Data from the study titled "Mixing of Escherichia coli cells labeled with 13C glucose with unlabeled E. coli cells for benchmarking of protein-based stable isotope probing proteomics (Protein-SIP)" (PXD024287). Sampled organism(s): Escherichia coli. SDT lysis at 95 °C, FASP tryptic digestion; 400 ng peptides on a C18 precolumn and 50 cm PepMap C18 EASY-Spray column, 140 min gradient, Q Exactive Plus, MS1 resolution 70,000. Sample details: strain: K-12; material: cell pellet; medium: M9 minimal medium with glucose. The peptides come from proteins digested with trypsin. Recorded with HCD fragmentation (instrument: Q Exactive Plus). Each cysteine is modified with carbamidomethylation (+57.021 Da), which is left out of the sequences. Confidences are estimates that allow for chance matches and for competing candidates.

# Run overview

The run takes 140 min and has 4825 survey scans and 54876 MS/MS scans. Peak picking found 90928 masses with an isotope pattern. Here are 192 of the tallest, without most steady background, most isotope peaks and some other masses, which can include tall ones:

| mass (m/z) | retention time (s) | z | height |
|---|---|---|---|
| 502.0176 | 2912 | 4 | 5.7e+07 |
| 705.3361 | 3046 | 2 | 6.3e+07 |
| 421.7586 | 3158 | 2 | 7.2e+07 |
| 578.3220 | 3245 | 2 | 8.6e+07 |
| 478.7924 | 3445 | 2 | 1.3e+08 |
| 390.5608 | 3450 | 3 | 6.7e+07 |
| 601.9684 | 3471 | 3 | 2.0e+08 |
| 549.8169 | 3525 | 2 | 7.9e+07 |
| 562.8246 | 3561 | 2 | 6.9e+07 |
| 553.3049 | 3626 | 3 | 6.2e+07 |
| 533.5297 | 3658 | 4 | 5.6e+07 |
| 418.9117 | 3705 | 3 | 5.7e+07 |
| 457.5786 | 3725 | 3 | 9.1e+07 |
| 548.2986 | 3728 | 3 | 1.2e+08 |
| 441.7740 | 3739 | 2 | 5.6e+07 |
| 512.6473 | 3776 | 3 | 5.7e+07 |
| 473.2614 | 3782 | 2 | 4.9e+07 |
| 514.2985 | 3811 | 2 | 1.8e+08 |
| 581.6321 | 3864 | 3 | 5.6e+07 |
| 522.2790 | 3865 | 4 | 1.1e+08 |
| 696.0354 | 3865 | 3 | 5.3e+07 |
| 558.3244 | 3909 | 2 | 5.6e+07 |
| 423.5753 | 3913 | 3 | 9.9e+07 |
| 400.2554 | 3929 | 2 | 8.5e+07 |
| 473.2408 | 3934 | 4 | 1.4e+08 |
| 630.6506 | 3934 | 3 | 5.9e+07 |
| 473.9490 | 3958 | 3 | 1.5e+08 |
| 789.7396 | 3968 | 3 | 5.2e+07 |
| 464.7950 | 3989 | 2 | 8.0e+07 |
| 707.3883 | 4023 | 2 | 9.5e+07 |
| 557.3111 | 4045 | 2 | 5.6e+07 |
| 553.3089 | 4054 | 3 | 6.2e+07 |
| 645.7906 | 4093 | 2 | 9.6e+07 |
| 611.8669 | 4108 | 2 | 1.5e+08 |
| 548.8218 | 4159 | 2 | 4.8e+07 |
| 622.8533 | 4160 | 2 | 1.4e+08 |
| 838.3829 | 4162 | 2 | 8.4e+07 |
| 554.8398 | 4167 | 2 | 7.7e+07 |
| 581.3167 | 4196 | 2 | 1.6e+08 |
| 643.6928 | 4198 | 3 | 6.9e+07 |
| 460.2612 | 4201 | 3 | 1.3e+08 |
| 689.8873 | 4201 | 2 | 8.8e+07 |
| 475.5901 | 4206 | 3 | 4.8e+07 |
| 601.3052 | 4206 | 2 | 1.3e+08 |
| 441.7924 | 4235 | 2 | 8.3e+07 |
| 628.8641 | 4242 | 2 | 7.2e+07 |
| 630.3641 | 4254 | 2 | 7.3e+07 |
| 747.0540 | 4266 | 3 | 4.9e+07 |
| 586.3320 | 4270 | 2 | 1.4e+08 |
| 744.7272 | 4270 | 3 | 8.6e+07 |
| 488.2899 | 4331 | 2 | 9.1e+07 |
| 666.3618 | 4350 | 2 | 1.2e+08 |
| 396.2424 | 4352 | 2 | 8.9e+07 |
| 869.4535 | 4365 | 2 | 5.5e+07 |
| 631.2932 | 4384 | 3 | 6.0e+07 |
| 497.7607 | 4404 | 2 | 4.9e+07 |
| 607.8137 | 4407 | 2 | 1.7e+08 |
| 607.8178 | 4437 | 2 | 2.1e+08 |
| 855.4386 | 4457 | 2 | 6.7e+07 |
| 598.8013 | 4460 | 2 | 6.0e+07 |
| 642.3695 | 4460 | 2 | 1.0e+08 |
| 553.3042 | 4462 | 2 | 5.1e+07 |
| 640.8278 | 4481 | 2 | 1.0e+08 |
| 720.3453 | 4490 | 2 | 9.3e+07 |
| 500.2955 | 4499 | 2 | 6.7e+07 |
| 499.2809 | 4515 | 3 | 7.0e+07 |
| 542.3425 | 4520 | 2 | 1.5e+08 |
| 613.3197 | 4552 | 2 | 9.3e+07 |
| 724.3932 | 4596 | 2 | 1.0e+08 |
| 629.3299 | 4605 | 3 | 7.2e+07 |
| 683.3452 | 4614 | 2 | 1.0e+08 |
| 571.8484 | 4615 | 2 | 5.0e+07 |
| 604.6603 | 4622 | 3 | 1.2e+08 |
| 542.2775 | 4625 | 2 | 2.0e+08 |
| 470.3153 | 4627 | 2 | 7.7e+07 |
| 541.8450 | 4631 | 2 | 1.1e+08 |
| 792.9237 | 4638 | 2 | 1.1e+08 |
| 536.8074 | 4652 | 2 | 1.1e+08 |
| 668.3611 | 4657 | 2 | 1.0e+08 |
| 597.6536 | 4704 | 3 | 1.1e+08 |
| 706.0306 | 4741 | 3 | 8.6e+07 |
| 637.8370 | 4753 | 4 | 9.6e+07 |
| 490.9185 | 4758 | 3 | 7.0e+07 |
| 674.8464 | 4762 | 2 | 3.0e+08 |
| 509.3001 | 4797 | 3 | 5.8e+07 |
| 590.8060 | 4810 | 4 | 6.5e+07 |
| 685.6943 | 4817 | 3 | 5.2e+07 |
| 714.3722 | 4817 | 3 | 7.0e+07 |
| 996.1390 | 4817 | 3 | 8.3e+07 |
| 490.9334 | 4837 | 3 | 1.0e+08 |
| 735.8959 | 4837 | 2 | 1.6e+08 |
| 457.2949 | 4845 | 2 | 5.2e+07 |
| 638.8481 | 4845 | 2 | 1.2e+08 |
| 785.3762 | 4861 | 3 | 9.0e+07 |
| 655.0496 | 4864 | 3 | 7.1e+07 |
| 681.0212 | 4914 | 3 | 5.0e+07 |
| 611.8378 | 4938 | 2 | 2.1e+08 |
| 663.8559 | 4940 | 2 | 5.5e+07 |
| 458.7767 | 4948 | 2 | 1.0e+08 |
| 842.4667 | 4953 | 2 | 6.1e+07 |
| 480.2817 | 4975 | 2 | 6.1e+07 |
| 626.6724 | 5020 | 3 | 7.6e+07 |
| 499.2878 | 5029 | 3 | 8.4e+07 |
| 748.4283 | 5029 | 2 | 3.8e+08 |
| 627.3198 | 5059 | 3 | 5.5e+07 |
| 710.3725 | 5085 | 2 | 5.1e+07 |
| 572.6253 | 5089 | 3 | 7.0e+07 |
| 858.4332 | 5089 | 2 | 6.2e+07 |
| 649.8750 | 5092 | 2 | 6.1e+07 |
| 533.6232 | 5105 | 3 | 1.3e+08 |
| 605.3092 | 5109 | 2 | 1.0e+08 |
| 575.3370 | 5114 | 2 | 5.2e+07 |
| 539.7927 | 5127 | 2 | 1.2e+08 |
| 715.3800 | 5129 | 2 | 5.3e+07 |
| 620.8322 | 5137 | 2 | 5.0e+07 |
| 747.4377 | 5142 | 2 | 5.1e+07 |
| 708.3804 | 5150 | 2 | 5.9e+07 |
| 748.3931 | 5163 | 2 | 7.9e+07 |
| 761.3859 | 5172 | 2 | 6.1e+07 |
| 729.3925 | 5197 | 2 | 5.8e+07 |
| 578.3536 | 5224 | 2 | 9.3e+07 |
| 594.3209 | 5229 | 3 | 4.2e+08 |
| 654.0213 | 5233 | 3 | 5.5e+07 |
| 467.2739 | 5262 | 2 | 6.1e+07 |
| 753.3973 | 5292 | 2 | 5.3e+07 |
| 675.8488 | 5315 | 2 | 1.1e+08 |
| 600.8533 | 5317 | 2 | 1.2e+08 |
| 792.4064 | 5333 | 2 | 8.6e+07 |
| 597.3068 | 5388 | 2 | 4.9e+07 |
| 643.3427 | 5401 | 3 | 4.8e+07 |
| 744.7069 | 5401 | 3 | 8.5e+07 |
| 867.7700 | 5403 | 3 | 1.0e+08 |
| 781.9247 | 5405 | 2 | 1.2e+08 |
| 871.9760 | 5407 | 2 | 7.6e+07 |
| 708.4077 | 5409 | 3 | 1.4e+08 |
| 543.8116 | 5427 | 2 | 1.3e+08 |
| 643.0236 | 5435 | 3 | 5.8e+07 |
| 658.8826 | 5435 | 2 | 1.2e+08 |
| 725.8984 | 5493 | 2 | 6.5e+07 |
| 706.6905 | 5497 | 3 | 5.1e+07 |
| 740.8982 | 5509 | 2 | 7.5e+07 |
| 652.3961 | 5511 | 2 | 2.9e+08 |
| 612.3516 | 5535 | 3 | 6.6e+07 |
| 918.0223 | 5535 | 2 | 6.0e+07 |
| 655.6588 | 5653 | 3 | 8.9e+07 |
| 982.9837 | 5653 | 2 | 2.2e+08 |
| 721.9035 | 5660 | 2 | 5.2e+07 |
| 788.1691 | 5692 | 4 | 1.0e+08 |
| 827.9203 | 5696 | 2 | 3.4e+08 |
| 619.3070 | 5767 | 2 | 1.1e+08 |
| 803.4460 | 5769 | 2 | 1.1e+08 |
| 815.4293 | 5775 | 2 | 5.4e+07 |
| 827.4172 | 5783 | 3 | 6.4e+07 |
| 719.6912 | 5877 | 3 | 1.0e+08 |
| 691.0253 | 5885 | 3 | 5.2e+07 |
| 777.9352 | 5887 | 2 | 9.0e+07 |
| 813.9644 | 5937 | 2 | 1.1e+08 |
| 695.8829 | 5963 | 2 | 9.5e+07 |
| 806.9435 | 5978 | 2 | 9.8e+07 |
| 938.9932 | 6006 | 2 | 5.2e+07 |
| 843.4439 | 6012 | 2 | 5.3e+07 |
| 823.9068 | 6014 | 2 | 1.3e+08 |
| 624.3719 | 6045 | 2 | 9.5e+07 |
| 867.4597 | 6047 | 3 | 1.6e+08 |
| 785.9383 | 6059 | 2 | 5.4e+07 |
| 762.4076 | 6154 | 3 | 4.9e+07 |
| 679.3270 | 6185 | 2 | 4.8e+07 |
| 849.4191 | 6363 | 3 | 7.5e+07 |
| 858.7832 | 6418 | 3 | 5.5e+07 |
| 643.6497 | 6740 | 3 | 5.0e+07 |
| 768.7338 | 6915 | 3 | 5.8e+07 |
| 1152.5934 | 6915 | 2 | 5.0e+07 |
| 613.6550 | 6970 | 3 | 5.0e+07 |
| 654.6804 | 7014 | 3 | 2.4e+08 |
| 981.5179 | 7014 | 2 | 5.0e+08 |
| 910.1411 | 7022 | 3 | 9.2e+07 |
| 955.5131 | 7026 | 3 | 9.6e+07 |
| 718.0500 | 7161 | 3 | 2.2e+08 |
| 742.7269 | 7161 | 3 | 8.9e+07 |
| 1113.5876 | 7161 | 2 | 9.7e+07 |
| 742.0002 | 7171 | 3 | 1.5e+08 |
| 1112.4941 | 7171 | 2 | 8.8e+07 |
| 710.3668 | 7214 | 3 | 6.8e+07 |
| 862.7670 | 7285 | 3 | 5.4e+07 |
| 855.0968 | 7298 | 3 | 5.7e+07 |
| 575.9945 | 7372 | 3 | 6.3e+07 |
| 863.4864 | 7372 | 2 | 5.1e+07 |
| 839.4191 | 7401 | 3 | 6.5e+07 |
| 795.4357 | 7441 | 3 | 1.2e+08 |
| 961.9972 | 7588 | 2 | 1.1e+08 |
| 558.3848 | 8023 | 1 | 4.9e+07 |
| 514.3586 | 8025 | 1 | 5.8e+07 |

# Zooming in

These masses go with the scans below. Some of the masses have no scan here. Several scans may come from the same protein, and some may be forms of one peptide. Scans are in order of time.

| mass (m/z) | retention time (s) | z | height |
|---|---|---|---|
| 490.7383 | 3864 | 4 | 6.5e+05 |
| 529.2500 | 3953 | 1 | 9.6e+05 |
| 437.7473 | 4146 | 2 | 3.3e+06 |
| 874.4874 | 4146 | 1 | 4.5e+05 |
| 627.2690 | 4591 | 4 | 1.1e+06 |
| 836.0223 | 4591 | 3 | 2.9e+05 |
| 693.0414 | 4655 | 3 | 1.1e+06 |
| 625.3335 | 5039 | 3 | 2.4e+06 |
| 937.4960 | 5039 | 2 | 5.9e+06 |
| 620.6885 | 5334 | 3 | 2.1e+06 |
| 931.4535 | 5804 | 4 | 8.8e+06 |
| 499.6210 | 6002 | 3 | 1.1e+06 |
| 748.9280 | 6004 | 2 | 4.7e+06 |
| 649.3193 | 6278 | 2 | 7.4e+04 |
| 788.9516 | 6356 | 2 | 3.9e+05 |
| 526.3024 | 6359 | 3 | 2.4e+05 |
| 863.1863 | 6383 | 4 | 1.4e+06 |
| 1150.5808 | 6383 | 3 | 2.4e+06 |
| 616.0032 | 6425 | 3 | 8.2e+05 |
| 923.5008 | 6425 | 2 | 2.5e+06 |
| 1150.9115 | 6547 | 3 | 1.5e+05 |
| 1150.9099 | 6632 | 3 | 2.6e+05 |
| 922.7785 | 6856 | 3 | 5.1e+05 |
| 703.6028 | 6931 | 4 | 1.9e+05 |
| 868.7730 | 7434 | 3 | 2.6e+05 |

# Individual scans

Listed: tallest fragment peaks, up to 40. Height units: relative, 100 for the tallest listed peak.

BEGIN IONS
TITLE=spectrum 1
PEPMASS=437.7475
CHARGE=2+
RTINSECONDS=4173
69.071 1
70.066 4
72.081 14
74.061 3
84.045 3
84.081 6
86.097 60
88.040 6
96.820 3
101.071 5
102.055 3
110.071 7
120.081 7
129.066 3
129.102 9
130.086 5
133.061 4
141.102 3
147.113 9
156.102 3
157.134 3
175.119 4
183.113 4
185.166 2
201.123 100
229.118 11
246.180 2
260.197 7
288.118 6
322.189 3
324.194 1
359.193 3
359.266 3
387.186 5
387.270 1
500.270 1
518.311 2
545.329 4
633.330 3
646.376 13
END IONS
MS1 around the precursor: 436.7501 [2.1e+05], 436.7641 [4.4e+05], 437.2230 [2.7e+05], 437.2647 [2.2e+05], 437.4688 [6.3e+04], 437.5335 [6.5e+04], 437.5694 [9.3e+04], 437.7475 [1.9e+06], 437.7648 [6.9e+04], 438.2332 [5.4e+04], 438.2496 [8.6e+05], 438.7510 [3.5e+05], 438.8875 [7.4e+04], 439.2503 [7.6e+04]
Top candidate: DITADVLK
Probability: 99%
Assigned peaks:
- 147.11: y1
- 260.20: y2
- 359.27: y3
- 545.33: y5
- 646.38: y6
- 229.12: b2
- 129.10: y1-H2O
- 130.09: y1-NH3
- 88.04: a1
- 201.12: a2
- 288.12: internal-TAD
- 387.19: internal-TADV
- 72.08: immonium V
- 74.06: immonium T
- 84.08: immonium K-NH3
- 86.10: immonium L/I

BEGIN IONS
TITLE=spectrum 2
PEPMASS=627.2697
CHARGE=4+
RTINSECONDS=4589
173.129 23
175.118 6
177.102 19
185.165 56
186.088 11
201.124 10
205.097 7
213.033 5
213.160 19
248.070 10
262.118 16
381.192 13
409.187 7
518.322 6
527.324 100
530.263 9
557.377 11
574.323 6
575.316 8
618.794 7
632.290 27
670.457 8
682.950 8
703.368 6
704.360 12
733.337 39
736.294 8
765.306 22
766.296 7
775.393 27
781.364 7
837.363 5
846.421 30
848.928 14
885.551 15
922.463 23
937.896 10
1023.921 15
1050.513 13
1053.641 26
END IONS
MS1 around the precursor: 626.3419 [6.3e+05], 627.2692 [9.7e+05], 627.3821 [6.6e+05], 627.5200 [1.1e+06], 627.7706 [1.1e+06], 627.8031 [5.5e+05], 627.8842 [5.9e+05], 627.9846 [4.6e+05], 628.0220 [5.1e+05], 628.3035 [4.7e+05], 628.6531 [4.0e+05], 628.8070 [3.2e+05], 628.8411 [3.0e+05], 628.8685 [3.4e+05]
Top candidate: VLSCGN[+0.9840]GGSHCDAMHFAEELTGR
Probability: 95%
Assigned peaks:
- 175.12: y1
- 575.32: y5
- 704.36: y6
- 775.39: y7
- 922.46: y8
- 530.26: y9²⁺
- 837.36: y14²⁺
- 937.90: y17²⁺
- 1023.92: y19²⁺
- 682.95: y19³⁺
- 736.29: y20³⁺
- 765.31: y21³⁺
- 213.16: b2
- 185.17: a2

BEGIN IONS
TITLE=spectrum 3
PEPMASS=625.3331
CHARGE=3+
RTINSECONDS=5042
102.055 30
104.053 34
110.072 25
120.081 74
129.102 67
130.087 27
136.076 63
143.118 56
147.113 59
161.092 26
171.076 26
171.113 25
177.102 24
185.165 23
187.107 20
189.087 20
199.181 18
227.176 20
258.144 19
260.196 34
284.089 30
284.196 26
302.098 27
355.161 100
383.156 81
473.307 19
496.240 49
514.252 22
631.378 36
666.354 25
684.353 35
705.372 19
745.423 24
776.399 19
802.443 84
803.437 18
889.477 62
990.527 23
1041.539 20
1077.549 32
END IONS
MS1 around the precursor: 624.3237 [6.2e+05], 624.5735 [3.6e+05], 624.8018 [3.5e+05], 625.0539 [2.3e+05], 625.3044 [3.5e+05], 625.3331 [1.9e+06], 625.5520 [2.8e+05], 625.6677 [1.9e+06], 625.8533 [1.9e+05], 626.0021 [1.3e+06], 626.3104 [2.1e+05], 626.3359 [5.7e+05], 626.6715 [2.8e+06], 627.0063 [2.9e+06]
Top candidate: EGDVLLGISTSGNSANVIK
Probability: 99%
Assigned peaks:
- 147.11: y1
- 260.20: y2
- 473.31: y4
- 631.38: y6
- 745.42: y7
- 802.44: y8
- 889.48: y9
- 990.53: y10
- 1077.55: y11
- 302.10: b3
- 514.25: b5
- 684.35: b7
- 129.10: y1-H2O
- 130.09: y1-NH3
- 284.09: b3-H2O
- 383.16: b4-H2O
- 496.24: b5-H2O
- 666.35: b7-H2O
- 102.06: a1
- 143.12: internal-LG-CO
- 161.09: internal-ST-CO
- 171.08: internal-ST-H2O
- 171.11: internal-LG
- 189.09: internal-ST
- 199.18: internal-LL-CO
- 227.18: internal-LL
- 258.14: internal-GIS
- 284.20: internal-LLG

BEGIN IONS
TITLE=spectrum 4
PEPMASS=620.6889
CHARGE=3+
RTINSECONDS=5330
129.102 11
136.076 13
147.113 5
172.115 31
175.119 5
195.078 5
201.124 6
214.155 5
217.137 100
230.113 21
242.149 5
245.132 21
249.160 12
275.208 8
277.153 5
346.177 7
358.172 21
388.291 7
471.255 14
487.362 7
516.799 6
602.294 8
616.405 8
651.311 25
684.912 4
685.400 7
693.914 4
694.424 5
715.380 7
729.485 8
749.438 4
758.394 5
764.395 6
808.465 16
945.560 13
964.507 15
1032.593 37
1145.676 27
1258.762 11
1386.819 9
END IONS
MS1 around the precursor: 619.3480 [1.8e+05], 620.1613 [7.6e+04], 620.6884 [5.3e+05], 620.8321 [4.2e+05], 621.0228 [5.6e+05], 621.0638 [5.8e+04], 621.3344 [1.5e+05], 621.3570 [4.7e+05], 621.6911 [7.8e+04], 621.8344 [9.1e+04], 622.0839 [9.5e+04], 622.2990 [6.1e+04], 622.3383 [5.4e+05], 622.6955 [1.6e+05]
Top candidate: MITQQIISSELEVLKK
Probability: 99%
Assigned peaks:
- 147.11: y1
- 275.21: y2
- 388.29: y3
- 487.36: y4
- 616.41: y5
- 729.49: y6
- 945.56: y8
- 1032.59: y9
- 516.80: y9²⁺
- 1145.68: y10
- 1258.76: y11
- 1386.82: y12
- 693.91: y12²⁺
- 808.47: y14²⁺
- 245.13: b2
- 346.18: b3
- 602.29: b5
- 715.38: b6
- 129.10: y1-H2O
- 684.91: y12-H2O²⁺
- 685.40: y12-NH3²⁺
- 217.14: a2
- 201.12: internal-IS
- 214.16: internal-QI-CO
- 230.11: internal-TQ
- 242.15: internal-QI
- 358.17: internal-TQQ
- 471.26: internal-ITQQ

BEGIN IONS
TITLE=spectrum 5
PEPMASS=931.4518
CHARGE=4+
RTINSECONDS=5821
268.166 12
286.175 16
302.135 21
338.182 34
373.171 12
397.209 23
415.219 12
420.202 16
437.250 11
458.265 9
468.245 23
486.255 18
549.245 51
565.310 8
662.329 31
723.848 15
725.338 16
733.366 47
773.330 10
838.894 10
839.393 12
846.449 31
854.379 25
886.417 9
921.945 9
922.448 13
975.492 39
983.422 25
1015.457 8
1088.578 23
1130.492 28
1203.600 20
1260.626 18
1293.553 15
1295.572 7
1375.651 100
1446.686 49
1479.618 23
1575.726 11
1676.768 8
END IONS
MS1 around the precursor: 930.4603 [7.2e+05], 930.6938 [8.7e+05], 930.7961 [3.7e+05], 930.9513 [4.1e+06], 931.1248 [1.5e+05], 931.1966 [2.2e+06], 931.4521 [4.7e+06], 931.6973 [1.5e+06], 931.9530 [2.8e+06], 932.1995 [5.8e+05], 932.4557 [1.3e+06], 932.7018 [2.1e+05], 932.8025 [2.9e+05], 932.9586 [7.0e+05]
Top candidate: no confident match

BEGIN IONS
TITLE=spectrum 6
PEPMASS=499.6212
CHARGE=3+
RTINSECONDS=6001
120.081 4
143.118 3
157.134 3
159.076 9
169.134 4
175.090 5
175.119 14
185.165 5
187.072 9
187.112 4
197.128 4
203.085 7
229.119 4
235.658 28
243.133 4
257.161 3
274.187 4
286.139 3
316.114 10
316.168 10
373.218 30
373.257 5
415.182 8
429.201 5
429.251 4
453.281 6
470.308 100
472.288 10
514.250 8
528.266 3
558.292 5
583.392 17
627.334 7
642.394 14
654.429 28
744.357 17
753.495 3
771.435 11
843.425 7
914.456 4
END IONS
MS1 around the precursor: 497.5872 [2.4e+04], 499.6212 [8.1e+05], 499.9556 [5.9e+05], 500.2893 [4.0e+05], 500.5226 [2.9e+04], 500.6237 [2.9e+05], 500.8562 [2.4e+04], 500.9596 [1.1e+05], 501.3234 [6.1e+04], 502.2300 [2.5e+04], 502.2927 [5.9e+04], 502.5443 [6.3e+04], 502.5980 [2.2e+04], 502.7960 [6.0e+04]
Top candidate: MALLEADVALPVVR
Probability: 99%
Assigned peaks:
- 175.12: y1
- 274.19: y2
- 373.26: y3
- 470.31: y4
- 235.66: y4²⁺
- 583.39: y5
- 654.43: y6
- 753.50: y7
- 203.09: b2
- 316.17: b3
- 429.25: b4
- 558.29: b5
- 744.36: b7
- 843.43: b8
- 914.46: b9
- 257.16: y2-NH3
- 453.28: y4-NH3
- 175.09: a2
- 169.13: internal-PV-CO
- 197.13: internal-PV
- 243.13: internal-LE
- 286.14: internal-ADV
Probable second peptide in the scan: DAEVVLVEGLVPTR (3+), giving b2 187.07, b3 316.11, y3 373.22, b4 415.18, y4 472.29, b5 514.25, b6 627.33, y6 642.39, y7 771.44

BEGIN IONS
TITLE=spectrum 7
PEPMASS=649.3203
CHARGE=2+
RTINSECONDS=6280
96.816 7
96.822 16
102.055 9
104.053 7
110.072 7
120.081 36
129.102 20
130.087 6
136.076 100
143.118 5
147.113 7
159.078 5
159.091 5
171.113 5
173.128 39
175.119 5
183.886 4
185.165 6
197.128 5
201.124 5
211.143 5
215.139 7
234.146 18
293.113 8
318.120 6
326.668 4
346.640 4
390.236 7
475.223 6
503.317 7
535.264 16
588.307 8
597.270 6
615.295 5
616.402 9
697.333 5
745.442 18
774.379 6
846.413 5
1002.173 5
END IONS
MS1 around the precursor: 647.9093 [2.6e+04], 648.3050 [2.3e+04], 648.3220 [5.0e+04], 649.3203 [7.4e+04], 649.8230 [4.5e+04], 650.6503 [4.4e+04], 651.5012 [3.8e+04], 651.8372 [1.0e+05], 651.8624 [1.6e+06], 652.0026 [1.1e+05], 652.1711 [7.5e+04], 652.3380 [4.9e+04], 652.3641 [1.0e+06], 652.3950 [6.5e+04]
Top candidate: [-17.0265]-QDYYEILGVSK
Probability: 99%
Assigned peaks:
- 147.11: y1
- 234.15: y2
- 390.24: y4
- 503.32: y5
- 616.40: y6
- 745.44: y7
- 129.10: y1-H2O
- 130.09: y1-NH3
- 102.06: immonium E
- 136.08: immonium Y

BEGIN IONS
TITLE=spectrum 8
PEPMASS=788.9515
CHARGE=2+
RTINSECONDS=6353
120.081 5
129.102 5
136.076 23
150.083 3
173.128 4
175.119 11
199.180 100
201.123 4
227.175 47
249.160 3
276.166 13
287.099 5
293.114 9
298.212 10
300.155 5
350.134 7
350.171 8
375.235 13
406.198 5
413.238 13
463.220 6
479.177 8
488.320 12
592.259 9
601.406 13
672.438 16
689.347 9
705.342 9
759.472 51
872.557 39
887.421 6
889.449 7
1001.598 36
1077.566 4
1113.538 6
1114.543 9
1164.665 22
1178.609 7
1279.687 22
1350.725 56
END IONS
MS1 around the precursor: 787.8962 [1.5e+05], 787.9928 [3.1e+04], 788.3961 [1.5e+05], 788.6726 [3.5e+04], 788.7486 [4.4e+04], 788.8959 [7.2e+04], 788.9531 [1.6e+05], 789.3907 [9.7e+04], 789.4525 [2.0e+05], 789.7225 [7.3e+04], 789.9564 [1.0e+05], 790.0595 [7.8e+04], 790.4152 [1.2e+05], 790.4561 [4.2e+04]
Top candidate: LIADYELSALLVTR
Probability: 99%
Assigned peaks:
- 175.12: y1
- 276.17: y2
- 375.24: y3
- 488.32: y4
- 601.41: y5
- 672.44: y6
- 759.47: y7
- 872.56: y8
- 1001.60: y9
- 1164.67: y10
- 1279.69: y11
- 1350.73: y12
- 227.18: b2
- 298.21: b3
- 413.24: b4
- 705.34: b6
- 199.18: a2
- 173.13: internal-LS-CO
- 201.12: internal-LS
- 293.11: internal-YE
- 300.16: internal-IAD
- 350.13: internal-ADY
- 406.20: internal-YEL
- 463.22: internal-IADY
- 479.18: internal-ADYE
- 136.08: immonium Y

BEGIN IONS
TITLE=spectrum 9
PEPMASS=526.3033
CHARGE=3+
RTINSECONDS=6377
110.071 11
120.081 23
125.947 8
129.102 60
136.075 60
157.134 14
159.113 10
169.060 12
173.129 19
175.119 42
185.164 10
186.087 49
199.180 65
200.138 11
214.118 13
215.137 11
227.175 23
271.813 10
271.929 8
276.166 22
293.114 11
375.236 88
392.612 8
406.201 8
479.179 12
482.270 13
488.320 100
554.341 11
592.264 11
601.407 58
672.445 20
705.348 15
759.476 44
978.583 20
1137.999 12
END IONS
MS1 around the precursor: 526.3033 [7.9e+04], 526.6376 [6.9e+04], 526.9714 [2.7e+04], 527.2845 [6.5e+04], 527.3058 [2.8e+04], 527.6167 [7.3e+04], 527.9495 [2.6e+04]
The same neutral mass as scan 8, at another charge and at about the same time. The peaks in common include scan 8's b6, y1, y2, y3, y4, y5, y6 and y7.
Top candidate: LIADYELSALLVTR
Probability: 99%
Assigned peaks:
- 175.12: y1
- 276.17: y2
- 375.24: y3
- 488.32: y4
- 601.41: y5
- 672.45: y6
- 759.48: y7
- 227.18: b2
- 705.35: b6
- 199.18: a2
- 293.11: internal-YE
- 406.20: internal-YEL
- 479.18: internal-ADYE
- 136.08: immonium Y

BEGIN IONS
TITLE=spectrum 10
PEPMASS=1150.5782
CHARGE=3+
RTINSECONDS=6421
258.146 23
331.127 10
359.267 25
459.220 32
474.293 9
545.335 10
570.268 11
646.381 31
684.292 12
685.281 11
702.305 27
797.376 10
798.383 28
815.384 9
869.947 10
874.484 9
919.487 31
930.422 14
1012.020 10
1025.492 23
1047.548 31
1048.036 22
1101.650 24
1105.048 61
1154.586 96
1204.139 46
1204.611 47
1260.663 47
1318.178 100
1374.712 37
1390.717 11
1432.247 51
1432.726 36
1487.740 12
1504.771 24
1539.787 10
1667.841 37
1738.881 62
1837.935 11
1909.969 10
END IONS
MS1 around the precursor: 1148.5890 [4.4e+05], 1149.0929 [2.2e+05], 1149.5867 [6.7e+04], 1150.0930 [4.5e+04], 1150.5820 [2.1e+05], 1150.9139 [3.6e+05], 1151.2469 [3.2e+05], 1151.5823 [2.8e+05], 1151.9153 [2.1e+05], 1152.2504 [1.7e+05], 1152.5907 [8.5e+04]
Compared with scan 1, this peptide measures about 2575.23 Da heavier. Shared peaks include that scan's y3, y5 and y6.
Top candidate: SVANSQDIDLVVDANAVAYNSSDVKDITADVLK
Probability: 99%
Assigned peaks:
- 359.27: y3
- 474.29: y4
- 545.34: y5
- 646.38: y6
- 874.48: y8
- 1101.65: y10
- 1390.72: y13
- 1504.77: y14
- 1667.84: y15
- 1738.88: y16
- 869.95: y16²⁺
- 1837.94: y17
- 919.49: y17²⁺
- 1012.02: y19²⁺
- 1047.55: y20²⁺
- 1105.05: y21²⁺
- 1154.59: y22²⁺
- 1204.14: y23²⁺
- 1260.66: y24²⁺
- 1318.18: y25²⁺
- 1374.71: y26²⁺
- 1432.25: y27²⁺
- 1539.79: y29²⁺
- 258.15: b3
- 459.22: b5
- 702.31: b7
- 815.38: b8
- 930.42: b9
- 1487.74: y14-NH3
- 684.29: b7-H2O
- 685.28: b7-NH3
- 797.38: b8-H2O
- 1025.49: b10-H2O
- 331.13: internal-SQD

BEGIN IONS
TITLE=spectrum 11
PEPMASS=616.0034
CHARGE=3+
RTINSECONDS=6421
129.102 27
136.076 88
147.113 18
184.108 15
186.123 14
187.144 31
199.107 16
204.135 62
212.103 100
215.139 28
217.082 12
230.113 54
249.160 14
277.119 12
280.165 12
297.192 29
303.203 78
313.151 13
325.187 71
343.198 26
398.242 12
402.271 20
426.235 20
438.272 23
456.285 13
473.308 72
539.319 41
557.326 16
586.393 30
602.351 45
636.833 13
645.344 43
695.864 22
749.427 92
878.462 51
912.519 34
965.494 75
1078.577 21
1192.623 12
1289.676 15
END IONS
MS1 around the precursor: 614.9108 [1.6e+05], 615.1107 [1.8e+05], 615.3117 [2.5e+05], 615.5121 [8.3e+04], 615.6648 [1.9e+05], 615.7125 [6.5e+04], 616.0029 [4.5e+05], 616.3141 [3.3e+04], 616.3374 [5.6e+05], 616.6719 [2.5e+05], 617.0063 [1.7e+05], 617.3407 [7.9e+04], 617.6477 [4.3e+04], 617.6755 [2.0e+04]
Top candidate: GATLLTPNLSEFEAVVGK
Probability: 99%
Assigned peaks:
- 147.11: y1
- 204.14: y2
- 303.20: y3
- 402.27: y4
- 473.31: y5
- 602.35: y6
- 878.46: y8
- 965.49: y9
- 1078.58: y10
- 1192.62: y11
- 1289.68: y12
- 645.34: y12²⁺
- 695.86: y13²⁺
- 230.11: b3
- 343.20: b4
- 456.29: b5
- 557.33: b6
- 129.10: y1-H2O
- 186.12: y2-H2O
- 636.83: y12-NH3²⁺
- 212.10: b3-H2O
- 325.19: b4-H2O
- 438.27: b5-H2O
- 539.32: b6-H2O
- 187.14: internal-TL-CO
- 199.11: internal-TP
- 215.14: internal-TL
- 217.08: internal-SE
- 277.12: internal-EF
- 313.15: internal-TPN
- 426.24: internal-LTPN

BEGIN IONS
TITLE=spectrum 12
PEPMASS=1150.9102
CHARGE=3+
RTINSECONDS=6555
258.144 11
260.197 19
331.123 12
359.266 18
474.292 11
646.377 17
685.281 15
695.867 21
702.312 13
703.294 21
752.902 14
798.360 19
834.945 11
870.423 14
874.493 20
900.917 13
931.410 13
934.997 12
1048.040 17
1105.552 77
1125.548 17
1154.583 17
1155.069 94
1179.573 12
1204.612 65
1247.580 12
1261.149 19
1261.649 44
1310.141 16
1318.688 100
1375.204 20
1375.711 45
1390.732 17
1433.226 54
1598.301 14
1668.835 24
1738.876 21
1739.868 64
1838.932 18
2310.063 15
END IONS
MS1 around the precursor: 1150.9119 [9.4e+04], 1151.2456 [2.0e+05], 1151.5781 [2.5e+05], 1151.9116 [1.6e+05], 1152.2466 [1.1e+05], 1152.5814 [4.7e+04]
Relative to scan 10, this peptide measures about 1.00 Da heavier. Recurring here: scan 10's b3, b7, y3, y4, y6, y8 and y13. Shifted by that mass, divided by the ion's charge: scan 10's y15 to 1668.84, y16 to 1739.87, y17 to 1838.93, y20²⁺ to 1048.04, y21²⁺ to 1105.55.
Top candidate: SVANSQDIDLVVDANAVAYN[+0.9840]SSDVKDITADVLK
Probability: 95%
Assigned peaks:
- 260.20: y2
- 359.27: y3
- 474.29: y4
- 646.38: y6
- 874.49: y8
- 1390.73: y13
- 695.87: y13²⁺
- 1668.84: y15
- 1739.87: y16
- 870.42: y16²⁺
- 1838.93: y17
- 1048.04: y20²⁺
- 1105.55: y21²⁺
- 1155.07: y22²⁺
- 1204.61: y23²⁺
- 1261.15: y24²⁺
- 1318.69: y25²⁺
- 1375.20: y26²⁺
- 258.14: b3
- 702.31: b7
- 1310.14: y25-NH3²⁺
- 685.28: b7-NH3
- 798.36: b8-NH3
- 1125.55: b11-NH3
- 331.12: internal-SQD
- 1261.65: y24²⁺+i
- 1375.71: y26²⁺+i

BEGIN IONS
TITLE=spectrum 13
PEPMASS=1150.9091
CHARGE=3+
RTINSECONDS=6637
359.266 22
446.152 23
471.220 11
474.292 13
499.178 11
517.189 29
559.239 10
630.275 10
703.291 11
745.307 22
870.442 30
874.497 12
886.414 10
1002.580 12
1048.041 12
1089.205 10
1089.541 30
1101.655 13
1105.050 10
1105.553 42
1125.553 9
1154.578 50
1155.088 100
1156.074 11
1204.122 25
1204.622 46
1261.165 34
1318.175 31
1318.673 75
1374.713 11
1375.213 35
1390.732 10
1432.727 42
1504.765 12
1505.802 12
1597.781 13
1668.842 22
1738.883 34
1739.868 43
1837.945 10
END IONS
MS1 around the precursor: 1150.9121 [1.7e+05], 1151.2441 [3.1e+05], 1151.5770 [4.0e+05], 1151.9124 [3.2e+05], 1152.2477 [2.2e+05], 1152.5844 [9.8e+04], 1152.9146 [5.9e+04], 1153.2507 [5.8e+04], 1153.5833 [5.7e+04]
Same precursor as scan 12. Shared peaks include that scan's y16²⁺, y20²⁺, y21²⁺, y22²⁺, y23²⁺, y24²⁺, y25²⁺ and y26²⁺.
Top candidate: SVANSQDIDLVVDANAVAYN[+0.9840]SSDVKDITADVLK
Probability: 85%
Assigned peaks:
- 359.27: y3
- 474.29: y4
- 874.50: y8
- 1002.58: y9
- 1101.66: y10
- 1390.73: y13
- 1668.84: y15
- 1739.87: y16
- 870.44: y16²⁺
- 1048.04: y20²⁺
- 1105.55: y21²⁺
- 1155.09: y22²⁺
- 1204.62: y23²⁺
- 1261.17: y24²⁺
- 1318.67: y25²⁺
- 1375.21: y26²⁺
- 1432.73: y27²⁺
- 1125.55: b11-NH3

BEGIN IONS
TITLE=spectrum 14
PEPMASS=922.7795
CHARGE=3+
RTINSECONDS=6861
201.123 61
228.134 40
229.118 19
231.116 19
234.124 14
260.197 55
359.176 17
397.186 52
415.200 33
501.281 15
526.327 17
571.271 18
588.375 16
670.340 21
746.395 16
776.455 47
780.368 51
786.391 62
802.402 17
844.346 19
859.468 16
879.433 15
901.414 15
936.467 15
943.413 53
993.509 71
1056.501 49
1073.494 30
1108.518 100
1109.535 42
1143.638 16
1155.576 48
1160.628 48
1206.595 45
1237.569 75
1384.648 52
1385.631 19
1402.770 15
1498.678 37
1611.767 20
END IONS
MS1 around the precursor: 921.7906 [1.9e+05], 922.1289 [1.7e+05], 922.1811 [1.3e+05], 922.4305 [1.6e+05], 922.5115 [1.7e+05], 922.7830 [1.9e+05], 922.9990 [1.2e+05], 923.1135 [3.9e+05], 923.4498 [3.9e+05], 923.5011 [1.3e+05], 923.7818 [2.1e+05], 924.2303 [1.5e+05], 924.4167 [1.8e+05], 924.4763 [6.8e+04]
Top candidate: EVWAN[+0.9840]GGEVLVLNFEDGCSTTNIIK
Probability: 90%
Assigned peaks:
- 260.20: y2
- 588.38: y5
- 776.46: y7
- 936.47: y8
- 993.51: y9
- 1108.52: y10
- 1237.57: y11
- 1384.65: y12
- 1498.68: y13
- 1611.77: y14
- 229.12: b2
- 415.20: b3
- 844.35: b8
- 943.41: b9
- 1056.50: b10
- 1155.58: b11
- 397.19: b3-H2O
- 201.12: a2
- 228.13: internal-LN

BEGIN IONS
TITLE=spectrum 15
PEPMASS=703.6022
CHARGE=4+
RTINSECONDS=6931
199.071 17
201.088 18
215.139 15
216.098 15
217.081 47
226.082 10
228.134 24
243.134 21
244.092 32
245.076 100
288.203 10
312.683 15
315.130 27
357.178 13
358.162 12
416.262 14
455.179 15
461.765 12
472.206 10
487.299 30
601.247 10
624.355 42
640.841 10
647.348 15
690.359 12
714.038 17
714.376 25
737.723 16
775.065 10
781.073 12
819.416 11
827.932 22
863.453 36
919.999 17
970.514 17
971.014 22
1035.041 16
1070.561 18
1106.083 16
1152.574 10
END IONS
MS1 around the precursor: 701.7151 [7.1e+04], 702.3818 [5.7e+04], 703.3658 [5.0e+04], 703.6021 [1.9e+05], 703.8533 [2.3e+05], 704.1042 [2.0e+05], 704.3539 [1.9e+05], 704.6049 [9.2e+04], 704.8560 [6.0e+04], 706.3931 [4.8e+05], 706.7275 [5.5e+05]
Top candidate: NELN[+0.9840]EAAETLANFLKDDANIHAIQR
Probability: 60%
Next best: N[+0.9840]ELNEAAETLANFLKDDANIHAIQR (confidence 35%)
Localization is not certain.
Assigned peaks (top candidate):
- 416.26: y3
- 487.30: y4
- 624.36: y5
- 312.68: y5²⁺
- 461.77: y8²⁺
- 1152.57: y10
- 640.84: y11²⁺
- 827.93: y14²⁺
- 863.45: y15²⁺
- 920.00: y16²⁺
- 970.51: y17²⁺
- 647.35: y17³⁺
- 1035.04: y18²⁺
- 690.36: y18³⁺
- 1070.56: y19²⁺
- 714.04: y19³⁺
- 1106.08: y20²⁺
- 737.72: y20³⁺
- 244.09: b2
- 357.18: b3
- 472.21: b4
- 601.25: b5
- 819.42: y14-NH3²⁺
- 226.08: b2-H2O
- 455.18: b4-NH3
- 216.10: a2
- 201.09: internal-EA
- 215.14: internal-TL
- 217.08: internal-N[+0.9840]E-CO
- 228.13: internal-NI
- 243.13: internal-EL
- 245.08: internal-N[+0.9840]E
- 358.16: internal-ELN[+0.9840]
- 714.38: y19³⁺+i
- 971.01: y17²⁺+i

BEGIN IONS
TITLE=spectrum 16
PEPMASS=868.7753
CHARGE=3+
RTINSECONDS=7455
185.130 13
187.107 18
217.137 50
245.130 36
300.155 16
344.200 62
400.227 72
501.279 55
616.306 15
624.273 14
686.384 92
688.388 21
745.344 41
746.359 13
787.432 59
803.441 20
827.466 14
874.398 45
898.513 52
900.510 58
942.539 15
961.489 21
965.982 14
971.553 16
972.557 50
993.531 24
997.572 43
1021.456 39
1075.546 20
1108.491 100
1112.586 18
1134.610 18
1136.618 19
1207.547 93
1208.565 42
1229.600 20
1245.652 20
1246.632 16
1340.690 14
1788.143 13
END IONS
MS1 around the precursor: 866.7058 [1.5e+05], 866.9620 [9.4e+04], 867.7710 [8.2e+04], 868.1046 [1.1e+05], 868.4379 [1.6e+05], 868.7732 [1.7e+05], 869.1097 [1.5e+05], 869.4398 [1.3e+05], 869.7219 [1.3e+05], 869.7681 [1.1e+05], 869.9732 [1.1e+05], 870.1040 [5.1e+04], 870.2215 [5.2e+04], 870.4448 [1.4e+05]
Top candidate: MIVLGALEAVDWVVSFEEDTPQR
Probability: 99%
Assigned peaks:
- 400.23: y3
- 501.28: y4
- 616.31: y5
- 745.34: y6
- 874.40: y7
- 1021.46: y8
- 1108.49: y9
- 1207.55: y10
- 245.13: b2
- 344.20: b3
- 827.47: b8
- 898.51: b9
- 997.57: b10
- 1112.59: b11
- 217.14: a2
- 185.13: internal-AL
- 187.11: internal-VS
- 300.16: internal-EAV

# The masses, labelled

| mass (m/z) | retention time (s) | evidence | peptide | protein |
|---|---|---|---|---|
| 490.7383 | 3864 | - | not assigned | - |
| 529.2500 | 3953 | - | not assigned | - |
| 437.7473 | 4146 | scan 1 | DITADVLK | skp |
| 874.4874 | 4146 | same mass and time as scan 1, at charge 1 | DITADVLK | skp |
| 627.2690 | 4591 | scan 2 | VLSCGN[+0.9840]GGSHCDAMHFAEELTGR | gmhA |
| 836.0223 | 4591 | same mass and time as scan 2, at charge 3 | VLSCGN[+0.9840]GGSHCDAMHFAEELTGR | gmhA |
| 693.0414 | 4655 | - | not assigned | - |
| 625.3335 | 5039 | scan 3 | EGDVLLGISTSGNSANVIK | gmhA |
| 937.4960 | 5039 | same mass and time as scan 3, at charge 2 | EGDVLLGISTSGNSANVIK | gmhA |
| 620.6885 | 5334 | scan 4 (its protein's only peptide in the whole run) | MITQQIISSELEVLKK | traS (rests on one peptide) |
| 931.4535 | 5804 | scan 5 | not assigned | - |
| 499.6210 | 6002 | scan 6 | MALLEADVALPVVR | ffh |
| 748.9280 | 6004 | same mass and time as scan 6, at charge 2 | MALLEADVALPVVR | ffh |
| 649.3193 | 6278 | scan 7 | [-17.0265]-QDYYEILGVSK | dnaJ |
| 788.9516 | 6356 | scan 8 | LIADYELSALLVTR | hldE |
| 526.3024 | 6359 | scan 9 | LIADYELSALLVTR | hldE |
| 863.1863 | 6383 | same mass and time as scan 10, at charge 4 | SVANSQDIDLVVDANAVAYNSSDVKDITADVLK | skp |
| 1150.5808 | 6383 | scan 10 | SVANSQDIDLVVDANAVAYNSSDVKDITADVLK | skp |
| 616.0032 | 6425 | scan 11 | GATLLTPNLSEFEAVVGK | hldE |
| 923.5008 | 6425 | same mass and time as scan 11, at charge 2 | GATLLTPNLSEFEAVVGK | hldE |
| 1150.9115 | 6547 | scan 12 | SVANSQDIDLVVDANAVAYN[+0.9840]SSDVKDITADVLK | skp |
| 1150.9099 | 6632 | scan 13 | SVANSQDIDLVVDANAVAYN[+0.9840]SSDVKDITADVLK | skp |
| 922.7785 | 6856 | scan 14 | EVWAN[+0.9840]GGEVLVLNFEDGCSTTNIIK | hldE |
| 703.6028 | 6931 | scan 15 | NELN[+0.9840]EAAETLANFLKDDANIHAIQR (site uncertain) | gmhA |
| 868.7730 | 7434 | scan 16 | MIVLGALEAVDWVVSFEEDTPQR | hldE |

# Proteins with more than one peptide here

- Scans 1, 10, 12 and 13: 2 peptides of Chaperone protein Skp (skp, P0AEU9). These scans cover residues 126-158 of its 161 residues.
- Scans 2, 3 and 15: 3 peptides of Phosphoheptose isomerase (gmhA, P63225). These scans cover residues 8-32, 47-69 and 111-129 of its 192 residues.
- Scans 8, 9, 11, 14 and 16: 4 peptides of Bifunctional protein HldE (hldE, Q7AAQ7). These scans cover residues 188-205, 219-232, 397-419 and 445-469 of its 477 residues.